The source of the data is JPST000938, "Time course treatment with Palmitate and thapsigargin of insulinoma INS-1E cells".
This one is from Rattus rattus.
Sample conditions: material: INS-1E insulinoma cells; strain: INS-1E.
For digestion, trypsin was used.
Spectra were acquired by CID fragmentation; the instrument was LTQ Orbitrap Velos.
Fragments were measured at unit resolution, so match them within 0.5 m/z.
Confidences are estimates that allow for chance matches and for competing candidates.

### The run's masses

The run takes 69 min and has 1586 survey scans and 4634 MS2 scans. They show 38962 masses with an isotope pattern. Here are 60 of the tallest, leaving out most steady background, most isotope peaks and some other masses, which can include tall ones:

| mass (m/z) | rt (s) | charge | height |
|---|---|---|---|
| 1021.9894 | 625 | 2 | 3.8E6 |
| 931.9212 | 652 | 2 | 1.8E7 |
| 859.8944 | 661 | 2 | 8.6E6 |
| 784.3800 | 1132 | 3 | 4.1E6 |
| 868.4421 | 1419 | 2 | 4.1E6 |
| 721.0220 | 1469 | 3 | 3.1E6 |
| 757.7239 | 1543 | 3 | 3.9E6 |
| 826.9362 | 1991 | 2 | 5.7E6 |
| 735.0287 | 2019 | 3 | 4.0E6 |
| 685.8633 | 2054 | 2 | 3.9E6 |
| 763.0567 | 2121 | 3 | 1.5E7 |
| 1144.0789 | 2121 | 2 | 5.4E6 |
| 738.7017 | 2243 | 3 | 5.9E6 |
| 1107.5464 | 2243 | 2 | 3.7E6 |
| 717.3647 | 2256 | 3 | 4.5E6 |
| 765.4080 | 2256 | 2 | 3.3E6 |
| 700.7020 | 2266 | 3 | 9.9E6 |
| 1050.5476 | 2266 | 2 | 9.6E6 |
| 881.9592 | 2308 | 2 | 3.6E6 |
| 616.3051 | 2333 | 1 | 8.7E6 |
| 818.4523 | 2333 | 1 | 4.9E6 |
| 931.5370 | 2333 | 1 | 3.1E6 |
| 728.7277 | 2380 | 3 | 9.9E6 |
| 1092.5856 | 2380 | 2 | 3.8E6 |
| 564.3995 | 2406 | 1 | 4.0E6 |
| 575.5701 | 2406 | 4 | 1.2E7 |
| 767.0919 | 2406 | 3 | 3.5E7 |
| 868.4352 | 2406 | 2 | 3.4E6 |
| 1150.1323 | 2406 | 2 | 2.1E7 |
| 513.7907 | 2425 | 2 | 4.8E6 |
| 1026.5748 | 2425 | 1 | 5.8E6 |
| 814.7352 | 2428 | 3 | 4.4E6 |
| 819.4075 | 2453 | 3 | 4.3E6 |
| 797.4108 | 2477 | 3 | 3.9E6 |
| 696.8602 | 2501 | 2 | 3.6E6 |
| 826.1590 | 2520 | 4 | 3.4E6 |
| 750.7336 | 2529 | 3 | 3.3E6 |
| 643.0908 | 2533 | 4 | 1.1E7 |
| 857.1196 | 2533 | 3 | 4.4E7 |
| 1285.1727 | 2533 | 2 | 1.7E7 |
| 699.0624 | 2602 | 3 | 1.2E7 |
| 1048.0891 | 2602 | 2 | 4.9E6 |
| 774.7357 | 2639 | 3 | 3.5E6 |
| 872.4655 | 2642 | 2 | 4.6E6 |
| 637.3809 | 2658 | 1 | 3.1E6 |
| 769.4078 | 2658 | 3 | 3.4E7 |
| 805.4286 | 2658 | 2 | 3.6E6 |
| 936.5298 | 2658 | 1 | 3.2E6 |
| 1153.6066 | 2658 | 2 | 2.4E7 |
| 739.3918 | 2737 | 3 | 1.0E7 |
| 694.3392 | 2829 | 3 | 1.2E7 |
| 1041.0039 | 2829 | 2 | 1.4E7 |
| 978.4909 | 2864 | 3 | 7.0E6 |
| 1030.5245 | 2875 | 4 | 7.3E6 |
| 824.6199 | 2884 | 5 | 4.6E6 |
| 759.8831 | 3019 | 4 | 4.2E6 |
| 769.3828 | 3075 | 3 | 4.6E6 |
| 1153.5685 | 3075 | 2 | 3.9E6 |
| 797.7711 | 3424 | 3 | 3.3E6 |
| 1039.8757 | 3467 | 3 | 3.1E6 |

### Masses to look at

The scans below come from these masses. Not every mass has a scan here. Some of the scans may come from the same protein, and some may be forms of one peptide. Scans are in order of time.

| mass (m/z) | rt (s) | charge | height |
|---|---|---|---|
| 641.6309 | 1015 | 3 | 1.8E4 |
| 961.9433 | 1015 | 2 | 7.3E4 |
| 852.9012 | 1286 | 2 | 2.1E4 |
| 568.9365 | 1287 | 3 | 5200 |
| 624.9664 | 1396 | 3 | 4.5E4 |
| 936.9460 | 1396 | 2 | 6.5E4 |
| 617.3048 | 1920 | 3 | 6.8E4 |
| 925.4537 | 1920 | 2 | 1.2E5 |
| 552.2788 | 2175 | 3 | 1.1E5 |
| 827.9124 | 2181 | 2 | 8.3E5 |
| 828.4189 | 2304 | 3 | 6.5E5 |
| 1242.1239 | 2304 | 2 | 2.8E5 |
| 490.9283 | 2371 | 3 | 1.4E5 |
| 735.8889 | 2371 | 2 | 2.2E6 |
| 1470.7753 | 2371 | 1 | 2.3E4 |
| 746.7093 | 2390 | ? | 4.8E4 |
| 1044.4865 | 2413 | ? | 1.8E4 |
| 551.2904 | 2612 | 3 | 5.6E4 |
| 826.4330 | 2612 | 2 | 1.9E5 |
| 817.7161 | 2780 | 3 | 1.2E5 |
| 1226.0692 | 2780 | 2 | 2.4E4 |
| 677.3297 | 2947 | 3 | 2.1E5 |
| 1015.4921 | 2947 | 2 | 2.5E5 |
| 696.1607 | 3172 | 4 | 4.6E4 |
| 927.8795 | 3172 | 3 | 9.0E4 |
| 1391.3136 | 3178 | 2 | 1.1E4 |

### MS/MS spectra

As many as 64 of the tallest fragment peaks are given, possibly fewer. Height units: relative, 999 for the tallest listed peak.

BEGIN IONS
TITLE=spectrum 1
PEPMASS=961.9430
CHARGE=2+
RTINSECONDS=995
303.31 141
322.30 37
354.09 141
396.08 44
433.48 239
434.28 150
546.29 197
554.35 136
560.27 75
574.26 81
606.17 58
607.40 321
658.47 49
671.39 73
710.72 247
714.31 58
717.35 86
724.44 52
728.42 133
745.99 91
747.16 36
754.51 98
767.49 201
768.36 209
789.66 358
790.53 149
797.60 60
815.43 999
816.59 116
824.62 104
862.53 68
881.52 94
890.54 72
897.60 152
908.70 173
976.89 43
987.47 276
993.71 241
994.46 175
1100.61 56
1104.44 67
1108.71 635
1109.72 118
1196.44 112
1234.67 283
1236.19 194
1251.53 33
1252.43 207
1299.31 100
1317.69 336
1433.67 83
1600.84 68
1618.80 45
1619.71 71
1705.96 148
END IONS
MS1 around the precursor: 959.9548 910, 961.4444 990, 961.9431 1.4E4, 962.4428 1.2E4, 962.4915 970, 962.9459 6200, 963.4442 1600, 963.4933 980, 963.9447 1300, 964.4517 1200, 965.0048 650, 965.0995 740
Candidates:
1) [iTRAQ8plex]-EGDC[Carbamidomethyl]GLGDSGPPGTSGR [99%]
From: Carboxypeptidase D (Cpd, Q9JHW1, Rattus norvegicus)
Peak annotations: 815.43 (y9) | 1108.71 (b8) | 1317.69 (y14) | 1234.67 (b10-H2O) | 987.47 (y11) | 434.28 (b1) | 728.42 (y8) | 1109.72 (b8 isotope) | 816.59 (y9 isotope) | 574.26 (y6) | 671.39 (y7) | 1100.61 (y12)

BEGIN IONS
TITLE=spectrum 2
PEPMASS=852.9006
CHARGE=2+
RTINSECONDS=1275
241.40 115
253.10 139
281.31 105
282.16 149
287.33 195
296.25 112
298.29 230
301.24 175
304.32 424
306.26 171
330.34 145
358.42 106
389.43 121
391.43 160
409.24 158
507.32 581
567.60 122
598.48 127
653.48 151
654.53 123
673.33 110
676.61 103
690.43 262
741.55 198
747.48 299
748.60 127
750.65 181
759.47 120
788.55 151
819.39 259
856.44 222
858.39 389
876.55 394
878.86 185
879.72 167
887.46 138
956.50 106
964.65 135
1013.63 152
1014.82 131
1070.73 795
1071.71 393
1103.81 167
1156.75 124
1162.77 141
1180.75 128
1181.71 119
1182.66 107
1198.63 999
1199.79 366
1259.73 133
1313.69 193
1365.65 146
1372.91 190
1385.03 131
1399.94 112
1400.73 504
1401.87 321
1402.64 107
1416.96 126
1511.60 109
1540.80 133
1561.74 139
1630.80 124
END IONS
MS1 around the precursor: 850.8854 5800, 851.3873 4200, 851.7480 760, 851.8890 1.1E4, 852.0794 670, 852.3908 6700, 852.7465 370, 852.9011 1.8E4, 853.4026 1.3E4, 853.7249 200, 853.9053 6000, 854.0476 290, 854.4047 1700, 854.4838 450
Candidates:
1) [iTRAQ8plex]-SDFSDVGGSSEASR [99%]
From: Helicase POLQ-like (Helq, A6K5Y2, Rattus norvegicus)
Peak annotations: 1198.63 (y12) | 507.32 (b2) | 1199.79 (y12 isotope) | 856.44 (b5) | 741.55 (b4) | 1313.69 (y13) | 1372.91 (b11) | 750.65 (y8) | 964.65 (y10) | 1156.75 (b9)

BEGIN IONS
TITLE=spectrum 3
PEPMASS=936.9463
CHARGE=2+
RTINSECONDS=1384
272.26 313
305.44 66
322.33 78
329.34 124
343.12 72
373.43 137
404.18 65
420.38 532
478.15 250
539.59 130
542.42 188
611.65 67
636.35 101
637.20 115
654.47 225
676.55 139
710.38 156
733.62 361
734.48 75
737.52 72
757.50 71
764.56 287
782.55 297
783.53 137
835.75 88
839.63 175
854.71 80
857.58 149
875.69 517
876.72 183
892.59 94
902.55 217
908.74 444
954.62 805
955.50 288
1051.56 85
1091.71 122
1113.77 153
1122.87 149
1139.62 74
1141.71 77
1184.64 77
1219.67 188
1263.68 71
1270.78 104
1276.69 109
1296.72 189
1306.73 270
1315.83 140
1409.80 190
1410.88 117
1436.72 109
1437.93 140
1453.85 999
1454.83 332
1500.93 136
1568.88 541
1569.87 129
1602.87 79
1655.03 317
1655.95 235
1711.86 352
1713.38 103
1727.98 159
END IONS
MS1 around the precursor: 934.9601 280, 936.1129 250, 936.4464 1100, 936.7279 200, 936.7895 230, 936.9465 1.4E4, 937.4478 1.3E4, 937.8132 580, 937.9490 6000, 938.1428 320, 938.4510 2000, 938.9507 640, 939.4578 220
Candidates:
1) [iTRAQ8plex]-DFSQGDSVSSGETPR [99%]
From: RNA polymerase II-associated protein 3 (Rpap3, Q68FQ7, Rattus norvegicus)
Peak annotations: 1453.85 (y14) | 954.62 (b6) | 420.38 (b1) | 733.62 (y7) | 1454.83 (y14 isotope) | 272.26 (y2) | 782.55 (b4) | 955.50 (b6 isotope) | 764.56 (b4-H2O) | 1306.73 (y13) | 654.47 (b3) | 902.55 (y9-NH3) | 1296.72 (b10-H2O) | 1219.67 (y12) | 542.42 (y5-NH3) | 839.63 (b5) | 373.43 (y3) | 783.53 (b4 isotope) | 1500.93 (b12) | 539.59 (a2) | 1091.71 (y11) | 1436.72 (y14-NH3) | 636.35 (b3-H2O) | 734.48 (y7 isotope)

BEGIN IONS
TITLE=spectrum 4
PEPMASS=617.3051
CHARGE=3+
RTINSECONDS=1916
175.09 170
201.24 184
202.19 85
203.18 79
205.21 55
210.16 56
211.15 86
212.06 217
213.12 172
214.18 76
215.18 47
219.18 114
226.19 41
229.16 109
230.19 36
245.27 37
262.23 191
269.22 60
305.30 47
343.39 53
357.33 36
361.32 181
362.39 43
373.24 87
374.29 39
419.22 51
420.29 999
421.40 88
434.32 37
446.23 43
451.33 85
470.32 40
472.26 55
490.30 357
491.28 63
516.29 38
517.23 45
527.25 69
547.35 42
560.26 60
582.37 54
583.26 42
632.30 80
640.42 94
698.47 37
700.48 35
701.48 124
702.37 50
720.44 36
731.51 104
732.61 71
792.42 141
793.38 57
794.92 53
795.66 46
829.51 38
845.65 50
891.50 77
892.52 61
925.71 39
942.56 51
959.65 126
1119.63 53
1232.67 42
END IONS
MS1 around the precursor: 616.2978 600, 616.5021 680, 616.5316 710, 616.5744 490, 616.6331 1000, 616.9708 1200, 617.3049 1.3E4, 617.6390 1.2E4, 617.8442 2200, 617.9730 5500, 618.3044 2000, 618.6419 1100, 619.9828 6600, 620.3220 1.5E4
Candidates:
1) [iTRAQ8plex]-DPDC[Carbamidomethyl]VNNLQEVSR [99%]
From: Carboxypeptidase (Ctsa, A6JXC2, Rattus norvegicus)
Peak annotations: 420.29 (b1) | 490.30 (y4) | 262.23 (y2) | 361.32 (y3) | 175.09 (y1) | 792.42 (b4) | 959.65 (y8) | 731.51 (y6) | 421.40 (b1 isotope) | 632.30 (b3) | 891.50 (b5) | 491.28 (y4 isotope) | 793.38 (b4 isotope) | 794.92 (b11(2+)) | 1119.63 (b7) | 942.56 (y8-NH3) | 845.65 (y7) | 517.23 (b2) | 362.39 (y3 isotope) | 1232.67 (b8) | 829.51 (b12-H2O(2+))

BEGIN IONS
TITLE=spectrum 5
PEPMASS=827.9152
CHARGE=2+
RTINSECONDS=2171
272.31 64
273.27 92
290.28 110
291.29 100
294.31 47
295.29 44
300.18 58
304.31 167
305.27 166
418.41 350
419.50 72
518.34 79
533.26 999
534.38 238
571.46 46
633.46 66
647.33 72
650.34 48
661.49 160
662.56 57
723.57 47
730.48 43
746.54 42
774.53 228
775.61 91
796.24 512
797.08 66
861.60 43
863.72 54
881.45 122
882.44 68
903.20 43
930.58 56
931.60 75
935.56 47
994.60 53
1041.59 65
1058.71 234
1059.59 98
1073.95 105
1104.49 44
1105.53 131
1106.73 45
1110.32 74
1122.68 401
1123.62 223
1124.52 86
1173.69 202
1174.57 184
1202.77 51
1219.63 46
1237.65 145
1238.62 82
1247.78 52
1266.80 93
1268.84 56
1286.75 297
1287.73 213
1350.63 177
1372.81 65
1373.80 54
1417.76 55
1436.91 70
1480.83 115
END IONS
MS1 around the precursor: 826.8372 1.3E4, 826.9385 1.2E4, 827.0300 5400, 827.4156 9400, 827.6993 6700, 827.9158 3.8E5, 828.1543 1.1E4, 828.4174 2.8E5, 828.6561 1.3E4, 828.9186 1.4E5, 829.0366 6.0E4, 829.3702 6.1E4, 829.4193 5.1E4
Candidates:
1) [iTRAQ8plex]-IDQISM[Oxidation]EEVDR [99%]
From: Developmentally-regulated GTP-binding protein 2 (Drg2, A6HF46, Rattus norvegicus)
Peak annotations: 533.26 (b2) | 1122.68 (y9) | 418.41 (b1) | 534.38 (b2 isotope) | 774.53 (b4) | 1123.62 (y9 isotope) | 661.49 (b3) | 1237.65 (y10) | 1105.53 (y9-NH3) | 881.45 (y7) | 1480.83 (b10) | 290.28 (y2) | 1266.80 (b8) | 273.27 (y2-NH3) | 775.61 (b4 isotope) | 1238.62 (y10 isotope) | 518.34 (y4) | 647.33 (y5) | 419.50 (b1 isotope) | 882.44 (y7 isotope) | 633.46 (a3) | 272.31 (y2-H2O) | 662.56 (b3 isotope) | 994.60 (y8) | 1219.63 (y10-H2O) | 1106.73 (y9-NH3 isotope) | 861.60 (b5) | 746.54 (a4)

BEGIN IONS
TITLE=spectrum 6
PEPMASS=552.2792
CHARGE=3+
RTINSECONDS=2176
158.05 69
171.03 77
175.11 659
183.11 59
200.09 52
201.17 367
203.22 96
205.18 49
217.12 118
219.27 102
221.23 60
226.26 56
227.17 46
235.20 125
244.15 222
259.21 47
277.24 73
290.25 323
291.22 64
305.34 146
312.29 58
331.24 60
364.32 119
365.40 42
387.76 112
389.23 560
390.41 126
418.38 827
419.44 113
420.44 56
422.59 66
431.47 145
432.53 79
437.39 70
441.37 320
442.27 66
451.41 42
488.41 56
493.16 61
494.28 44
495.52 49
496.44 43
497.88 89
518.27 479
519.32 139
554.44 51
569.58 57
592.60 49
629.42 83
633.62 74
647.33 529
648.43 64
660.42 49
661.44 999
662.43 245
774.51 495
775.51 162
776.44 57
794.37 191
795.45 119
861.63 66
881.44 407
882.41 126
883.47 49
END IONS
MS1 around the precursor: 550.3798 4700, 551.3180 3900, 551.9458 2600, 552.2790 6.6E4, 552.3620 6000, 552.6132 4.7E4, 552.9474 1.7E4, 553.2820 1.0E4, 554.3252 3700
Same neutral mass as scan 5, at another charge and at about the same time. Shared peaks include that scan's b1, b3, b4, b5, y2, y4, y5 and y7.
Candidates:
1) [iTRAQ8plex]-IDQISM[Oxidation]EEVDR [99%]
From: Developmentally-regulated GTP-binding protein 2 (Drg2, A6HF46, Rattus norvegicus)
Peak annotations: 661.44 (b3) | 418.38 (b1) | 175.11 (y1) | 389.23 (y3) | 647.33 (y5) | 774.51 (b4) | 518.27 (y4) | 881.44 (y7) | 290.25 (y2) | 441.37 (y7(2+)) | 662.43 (b3 isotope) | 794.37 (y6) | 775.51 (b4 isotope) | 431.47 (b5(2+)) | 519.32 (y4 isotope) | 390.41 (y3 isotope) | 882.41 (y7 isotope) | 795.45 (y6 isotope) | 419.44 (b1 isotope) | 387.76 (b4(2+)) | 497.88 (y8(2+)) | 861.63 (b5) | 648.43 (y5 isotope)

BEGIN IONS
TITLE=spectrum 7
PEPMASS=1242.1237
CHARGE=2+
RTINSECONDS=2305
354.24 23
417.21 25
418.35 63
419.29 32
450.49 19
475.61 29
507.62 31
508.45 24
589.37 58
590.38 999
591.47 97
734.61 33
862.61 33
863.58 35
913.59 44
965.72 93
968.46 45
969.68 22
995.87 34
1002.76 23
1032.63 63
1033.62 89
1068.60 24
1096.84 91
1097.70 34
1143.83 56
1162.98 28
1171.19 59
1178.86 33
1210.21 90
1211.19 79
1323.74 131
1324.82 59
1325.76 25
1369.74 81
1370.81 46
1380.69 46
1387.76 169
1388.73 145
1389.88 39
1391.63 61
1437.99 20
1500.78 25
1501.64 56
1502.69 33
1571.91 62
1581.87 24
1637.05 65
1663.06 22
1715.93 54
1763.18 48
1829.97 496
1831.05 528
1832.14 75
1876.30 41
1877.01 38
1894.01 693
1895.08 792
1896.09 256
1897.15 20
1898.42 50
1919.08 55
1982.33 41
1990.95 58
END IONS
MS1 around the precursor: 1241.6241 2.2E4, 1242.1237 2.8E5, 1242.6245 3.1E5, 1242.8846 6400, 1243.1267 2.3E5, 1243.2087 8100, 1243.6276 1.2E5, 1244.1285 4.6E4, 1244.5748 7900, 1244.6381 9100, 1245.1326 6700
Candidates:
1) [iTRAQ8plex]-IGDPPQALPEEPM[Oxidation]EVQGAER [90%]
From: Large proline-rich protein BAG6 (Bag6, Q6MG49, Rattus norvegicus)
Peak annotations: 590.38 (b3) | 1895.08 (y17 isotope) | 1894.01 (y17) | 1387.76 (y12) | 1388.73 (y12 isotope) | 591.47 (b3 isotope) | 965.72 (b7-H2O) | 1096.84 (b8) | 1033.62 (y19(2+)) | 1369.74 (y12-H2O) | 1032.63 (y9) | 418.35 (b1) | 1571.91 (y14) | 1990.95 (y18-H2O) | 1877.01 (y17-NH3) | 1097.70 (b8 isotope) | 1500.78 (y13)

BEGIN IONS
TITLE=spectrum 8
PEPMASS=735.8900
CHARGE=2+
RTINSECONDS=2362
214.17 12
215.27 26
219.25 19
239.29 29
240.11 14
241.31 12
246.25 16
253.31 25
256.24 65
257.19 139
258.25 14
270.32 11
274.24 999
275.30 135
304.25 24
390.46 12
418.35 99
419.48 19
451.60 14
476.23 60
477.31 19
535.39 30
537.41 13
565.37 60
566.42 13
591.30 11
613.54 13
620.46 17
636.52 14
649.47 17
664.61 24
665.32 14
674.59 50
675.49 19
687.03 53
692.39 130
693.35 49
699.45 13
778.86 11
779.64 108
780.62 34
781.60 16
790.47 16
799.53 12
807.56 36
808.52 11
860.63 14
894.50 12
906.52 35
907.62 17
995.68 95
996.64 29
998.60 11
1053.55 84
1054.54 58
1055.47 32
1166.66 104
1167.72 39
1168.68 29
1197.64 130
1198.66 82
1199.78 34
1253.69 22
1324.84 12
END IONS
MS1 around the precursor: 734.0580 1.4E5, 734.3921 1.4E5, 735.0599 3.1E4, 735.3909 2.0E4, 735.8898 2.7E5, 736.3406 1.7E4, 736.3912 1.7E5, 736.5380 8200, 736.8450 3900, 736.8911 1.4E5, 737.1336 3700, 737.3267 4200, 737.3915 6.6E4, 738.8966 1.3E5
Candidates:
1) [iTRAQ8plex]-LFVDTDSDVR [99%]
From: Uridine-cytidine kinase (Uck1, F7EXY3, Rattus norvegicus)
Peak annotations: 274.24 (y2) | 257.19 (y2-NH3) | 692.39 (y6) | 1197.64 (b8) | 779.64 (b4) | 418.35 (b1) | 995.68 (b6) | 1053.55 (y9) | 1198.66 (b8 isotope) | 256.24 (y2-H2O) | 565.37 (b2) | 476.23 (y4) | 1054.54 (y9 isotope) | 693.35 (y6 isotope) | 906.52 (y8) | 780.62 (b4 isotope) | 996.64 (b6 isotope) | 664.61 (b3) | 419.48 (b1 isotope) | 477.31 (y4 isotope) | 907.62 (y8 isotope) | 566.42 (b2 isotope)

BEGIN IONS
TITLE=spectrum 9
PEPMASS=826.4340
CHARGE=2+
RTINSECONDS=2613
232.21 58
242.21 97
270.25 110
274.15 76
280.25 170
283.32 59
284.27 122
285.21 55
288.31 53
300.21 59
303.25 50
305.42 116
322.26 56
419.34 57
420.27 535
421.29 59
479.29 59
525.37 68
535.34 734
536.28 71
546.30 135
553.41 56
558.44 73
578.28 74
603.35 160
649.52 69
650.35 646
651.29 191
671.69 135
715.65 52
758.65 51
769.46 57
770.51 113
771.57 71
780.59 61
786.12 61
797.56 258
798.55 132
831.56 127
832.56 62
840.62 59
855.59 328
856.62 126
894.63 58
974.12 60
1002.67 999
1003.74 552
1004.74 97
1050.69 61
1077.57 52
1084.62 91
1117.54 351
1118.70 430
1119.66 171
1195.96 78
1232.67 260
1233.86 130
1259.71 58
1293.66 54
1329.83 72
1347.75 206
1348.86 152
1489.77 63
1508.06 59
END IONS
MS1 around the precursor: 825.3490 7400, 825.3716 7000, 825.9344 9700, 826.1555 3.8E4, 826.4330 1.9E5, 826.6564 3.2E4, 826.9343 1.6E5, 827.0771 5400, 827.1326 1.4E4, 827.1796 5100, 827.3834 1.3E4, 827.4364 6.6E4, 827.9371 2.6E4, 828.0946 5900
Candidates:
1) [iTRAQ8plex]-DDDFPSLQAIAR [99%]
From: RING-type E3 ubiquitin transferase (Zfp598, D3ZR64, Rattus norvegicus)
Peak annotations: 1002.67 (y9) | 535.34 (b2) | 650.35 (b3) | 1003.74 (y9 isotope) | 420.27 (b1) | 1117.54 (y10) | 855.59 (y8) | 1232.67 (y11) | 797.56 (b4) | 651.29 (b3 isotope) | 671.69 (y6) | 798.55 (b4 isotope) | 1233.86 (y11 isotope) | 856.62 (y8 isotope) | 558.44 (y5) | 536.28 (b2 isotope) | 421.29 (b1 isotope) | 894.63 (b5) | 769.46 (a4) | 419.34 (y8-H2O(2+)) | 1293.66 (b9) | 1077.57 (b7-NH3) | 758.65 (y7)

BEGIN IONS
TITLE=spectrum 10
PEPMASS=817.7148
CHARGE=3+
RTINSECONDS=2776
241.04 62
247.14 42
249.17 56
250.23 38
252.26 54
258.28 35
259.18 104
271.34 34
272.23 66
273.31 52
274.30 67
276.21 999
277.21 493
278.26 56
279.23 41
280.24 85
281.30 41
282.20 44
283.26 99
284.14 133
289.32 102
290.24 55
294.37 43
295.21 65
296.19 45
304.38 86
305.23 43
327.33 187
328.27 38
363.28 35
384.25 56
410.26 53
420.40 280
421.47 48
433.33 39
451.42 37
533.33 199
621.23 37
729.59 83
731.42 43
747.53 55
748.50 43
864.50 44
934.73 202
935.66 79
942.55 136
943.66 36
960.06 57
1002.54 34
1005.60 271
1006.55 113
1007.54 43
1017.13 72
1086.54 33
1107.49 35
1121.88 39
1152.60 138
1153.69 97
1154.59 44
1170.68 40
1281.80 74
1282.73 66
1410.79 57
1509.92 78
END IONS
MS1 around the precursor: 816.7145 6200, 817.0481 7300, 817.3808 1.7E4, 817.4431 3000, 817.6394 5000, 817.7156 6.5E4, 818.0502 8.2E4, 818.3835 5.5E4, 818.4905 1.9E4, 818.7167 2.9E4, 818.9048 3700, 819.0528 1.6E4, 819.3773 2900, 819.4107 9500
Candidates:
1) [iTRAQ8plex]-QAEETAAFEEVM[Oxidation]M[Oxidation]DIGSTR [99%]
From: CREB-regulated transcription coactivator 2 (Crtc2, Q3LRZ1, Rattus norvegicus)
Peak annotations: 276.21 (y2) | 420.40 (y4) | 1005.60 (b7) | 934.73 (b6) | 533.33 (y5) | 1152.60 (b8) | 942.55 (y8) | 1006.55 (b7 isotope) | 259.18 (y2-NH3) | 1153.69 (b8 isotope) | 935.66 (b6 isotope) | 1509.92 (b11) | 1281.80 (b9) | 1282.73 (b9 isotope) | 1410.79 (b10) | 960.06 (b14(2+)) | 421.47 (y4 isotope) | 1170.68 (y10) | 433.33 (b1) | 943.66 (y8 isotope) | 363.28 (y3)

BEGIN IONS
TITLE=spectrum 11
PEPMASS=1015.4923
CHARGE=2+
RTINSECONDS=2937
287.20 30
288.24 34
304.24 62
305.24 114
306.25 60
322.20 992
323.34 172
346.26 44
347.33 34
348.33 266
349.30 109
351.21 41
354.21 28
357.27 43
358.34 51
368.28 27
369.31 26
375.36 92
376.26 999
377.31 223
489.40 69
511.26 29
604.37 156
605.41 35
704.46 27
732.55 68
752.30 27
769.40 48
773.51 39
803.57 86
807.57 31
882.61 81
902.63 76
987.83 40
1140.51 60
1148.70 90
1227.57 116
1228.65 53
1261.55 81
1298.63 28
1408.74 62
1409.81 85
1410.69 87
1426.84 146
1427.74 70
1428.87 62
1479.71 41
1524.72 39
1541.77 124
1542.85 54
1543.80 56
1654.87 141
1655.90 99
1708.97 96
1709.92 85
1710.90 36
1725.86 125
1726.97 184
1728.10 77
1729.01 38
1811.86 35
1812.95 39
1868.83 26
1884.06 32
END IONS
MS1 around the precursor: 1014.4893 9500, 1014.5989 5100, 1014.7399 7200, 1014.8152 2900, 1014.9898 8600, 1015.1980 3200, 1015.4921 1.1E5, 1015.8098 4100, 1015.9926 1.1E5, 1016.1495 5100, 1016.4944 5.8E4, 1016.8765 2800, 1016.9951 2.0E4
Candidates:
1) [iTRAQ8plex]-ALDQASEEIW[Dioxidation]NDFR [90%]
From: Methionine aminopeptidase 2 (Metap2, P38062, Rattus norvegicus)
Peak annotations: 376.26 (b1) | 322.20 (y2) | 348.33 (a1) | 377.31 (b1 isotope) | 604.37 (b3) | 1426.84 (y11) | 1654.87 (y13) | 1541.77 (y12) | 1227.57 (y9) | 305.24 (y2-NH3) | 1655.90 (y13 isotope) | 1708.97 (b12) | 1148.70 (b8) | 1410.69 (y11-NH3 isotope) | 803.57 (b5) | 1709.92 (b12 isotope) | 1409.81 (y11-NH3) | 1261.55 (b9) | 882.61 (y6) | 1427.74 (y11 isotope) | 489.40 (b2) | 732.55 (b4) | 1408.74 (y11-H2O) | 304.24 (y2-H2O) | 1140.51 (y8) | 1542.85 (y12 isotope) | 1228.65 (y9 isotope) | 769.40 (y5) | 1479.71 (b10) | 1524.72 (y12-NH3) | 605.41 (b3 isotope) | 1298.63 (y10) | 704.46 (a4) | 752.30 (y5-NH3)

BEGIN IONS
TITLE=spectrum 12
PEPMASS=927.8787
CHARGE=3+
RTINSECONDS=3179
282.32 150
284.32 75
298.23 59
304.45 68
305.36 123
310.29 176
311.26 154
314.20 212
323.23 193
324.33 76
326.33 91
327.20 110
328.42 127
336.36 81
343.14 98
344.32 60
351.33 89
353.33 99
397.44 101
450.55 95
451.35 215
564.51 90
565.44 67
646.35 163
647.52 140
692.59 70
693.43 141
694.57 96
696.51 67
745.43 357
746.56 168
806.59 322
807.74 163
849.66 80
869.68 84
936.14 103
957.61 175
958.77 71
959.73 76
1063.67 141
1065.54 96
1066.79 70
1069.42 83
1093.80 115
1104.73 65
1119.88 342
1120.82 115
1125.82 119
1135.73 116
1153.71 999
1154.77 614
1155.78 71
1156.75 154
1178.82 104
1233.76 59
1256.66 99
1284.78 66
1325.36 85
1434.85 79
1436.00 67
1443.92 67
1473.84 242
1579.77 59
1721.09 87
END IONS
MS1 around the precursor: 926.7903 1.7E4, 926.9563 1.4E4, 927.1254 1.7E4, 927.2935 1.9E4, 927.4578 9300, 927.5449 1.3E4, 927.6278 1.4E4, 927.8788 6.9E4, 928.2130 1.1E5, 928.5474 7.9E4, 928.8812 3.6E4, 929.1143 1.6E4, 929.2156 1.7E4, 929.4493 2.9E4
Candidates:
1) [iTRAQ8plex]-LIDVPDPVPALDLGQQLEIK[iTRAQ8plex] [99%]
From: Homeobox protein cut-like 1 (Cux1, P53565, Rattus norvegicus)
Peak annotations: 1153.71 (b8) | 1154.77 (b8 isotope) | 745.43 (b4) | 1119.88 (y7) | 806.59 (y4) | 451.35 (y1) | 957.61 (b6) | 746.56 (b4 isotope) | 807.74 (y4 isotope) | 646.35 (b3) | 693.43 (y3) | 1135.73 (b8-H2O) | 1120.82 (y7 isotope) | 564.51 (y2) | 1434.85 (b11) | 958.77 (b6 isotope) | 1443.92 (y10-NH3) | 1436.00 (b11 isotope) | 1233.76 (b9-NH3)

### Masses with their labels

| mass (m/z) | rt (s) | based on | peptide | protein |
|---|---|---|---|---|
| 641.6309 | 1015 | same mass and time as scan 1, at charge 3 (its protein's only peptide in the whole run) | [iTRAQ8plex]-EGDC[Carbamidomethyl]GLGDSGPPGTSGR | Cpd (rests on one peptide) |
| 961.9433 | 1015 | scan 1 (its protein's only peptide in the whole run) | [iTRAQ8plex]-EGDC[Carbamidomethyl]GLGDSGPPGTSGR | Cpd (rests on one peptide) |
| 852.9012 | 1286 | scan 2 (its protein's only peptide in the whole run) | [iTRAQ8plex]-SDFSDVGGSSEASR | Helq (rests on one peptide) |
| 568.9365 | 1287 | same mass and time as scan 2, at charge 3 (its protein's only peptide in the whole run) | [iTRAQ8plex]-SDFSDVGGSSEASR | Helq (rests on one peptide) |
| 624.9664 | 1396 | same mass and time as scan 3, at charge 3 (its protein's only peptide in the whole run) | [iTRAQ8plex]-DFSQGDSVSSGETPR | Rpap3 (rests on one peptide) |
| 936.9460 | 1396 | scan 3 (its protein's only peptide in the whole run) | [iTRAQ8plex]-DFSQGDSVSSGETPR | Rpap3 (rests on one peptide) |
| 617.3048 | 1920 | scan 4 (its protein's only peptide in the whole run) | [iTRAQ8plex]-DPDC[Carbamidomethyl]VNNLQEVSR | Ctsa (rests on one peptide) |
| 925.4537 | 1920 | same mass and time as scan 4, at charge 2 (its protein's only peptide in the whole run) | [iTRAQ8plex]-DPDC[Carbamidomethyl]VNNLQEVSR | Ctsa (rests on one peptide) |
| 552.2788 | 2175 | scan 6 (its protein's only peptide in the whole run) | [iTRAQ8plex]-IDQISM[Oxidation]EEVDR | Drg2 (rests on one peptide) |
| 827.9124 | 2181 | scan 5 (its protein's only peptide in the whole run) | [iTRAQ8plex]-IDQISM[Oxidation]EEVDR | Drg2 (rests on one peptide) |
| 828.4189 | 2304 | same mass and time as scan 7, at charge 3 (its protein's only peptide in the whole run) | [iTRAQ8plex]-IGDPPQALPEEPM[Oxidation]EVQGAER | Bag6 (rests on one peptide) |
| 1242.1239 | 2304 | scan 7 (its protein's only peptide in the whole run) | [iTRAQ8plex]-IGDPPQALPEEPM[Oxidation]EVQGAER | Bag6 (rests on one peptide) |
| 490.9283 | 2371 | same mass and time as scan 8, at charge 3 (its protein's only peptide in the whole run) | [iTRAQ8plex]-LFVDTDSDVR | Uck1 (rests on one peptide) |
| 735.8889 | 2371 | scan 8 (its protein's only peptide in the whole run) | [iTRAQ8plex]-LFVDTDSDVR | Uck1 (rests on one peptide) |
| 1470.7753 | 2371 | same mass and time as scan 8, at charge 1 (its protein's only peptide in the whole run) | [iTRAQ8plex]-LFVDTDSDVR | Uck1 (rests on one peptide) |
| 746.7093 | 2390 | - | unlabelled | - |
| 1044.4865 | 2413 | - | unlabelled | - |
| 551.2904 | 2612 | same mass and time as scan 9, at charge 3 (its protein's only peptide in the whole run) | [iTRAQ8plex]-DDDFPSLQAIAR | Zfp598 (rests on one peptide) |
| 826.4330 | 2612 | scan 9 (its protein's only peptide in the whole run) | [iTRAQ8plex]-DDDFPSLQAIAR | Zfp598 (rests on one peptide) |
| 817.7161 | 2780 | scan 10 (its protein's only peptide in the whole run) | [iTRAQ8plex]-QAEETAAFEEVM[Oxidation]M[Oxidation]DIGSTR | Crtc2 (rests on one peptide) |
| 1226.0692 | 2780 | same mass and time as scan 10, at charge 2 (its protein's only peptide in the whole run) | [iTRAQ8plex]-QAEETAAFEEVM[Oxidation]M[Oxidation]DIGSTR | Crtc2 (rests on one peptide) |
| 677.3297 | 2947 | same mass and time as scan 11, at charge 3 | [iTRAQ8plex]-ALDQASEEIW[Dioxidation]NDFR | Metap2 |
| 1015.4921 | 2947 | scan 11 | [iTRAQ8plex]-ALDQASEEIW[Dioxidation]NDFR | Metap2 |
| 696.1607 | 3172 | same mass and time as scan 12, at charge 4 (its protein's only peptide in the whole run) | [iTRAQ8plex]-LIDVPDPVPALDLGQQLEIK[iTRAQ8plex] | Cux1 (rests on one peptide) |
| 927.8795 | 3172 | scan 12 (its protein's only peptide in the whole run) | [iTRAQ8plex]-LIDVPDPVPALDLGQQLEIK[iTRAQ8plex] | Cux1 (rests on one peptide) |
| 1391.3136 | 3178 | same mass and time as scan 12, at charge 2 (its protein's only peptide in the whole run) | [iTRAQ8plex]-LIDVPDPVPALDLGQQLEIK[iTRAQ8plex] | Cux1 (rests on one peptide) |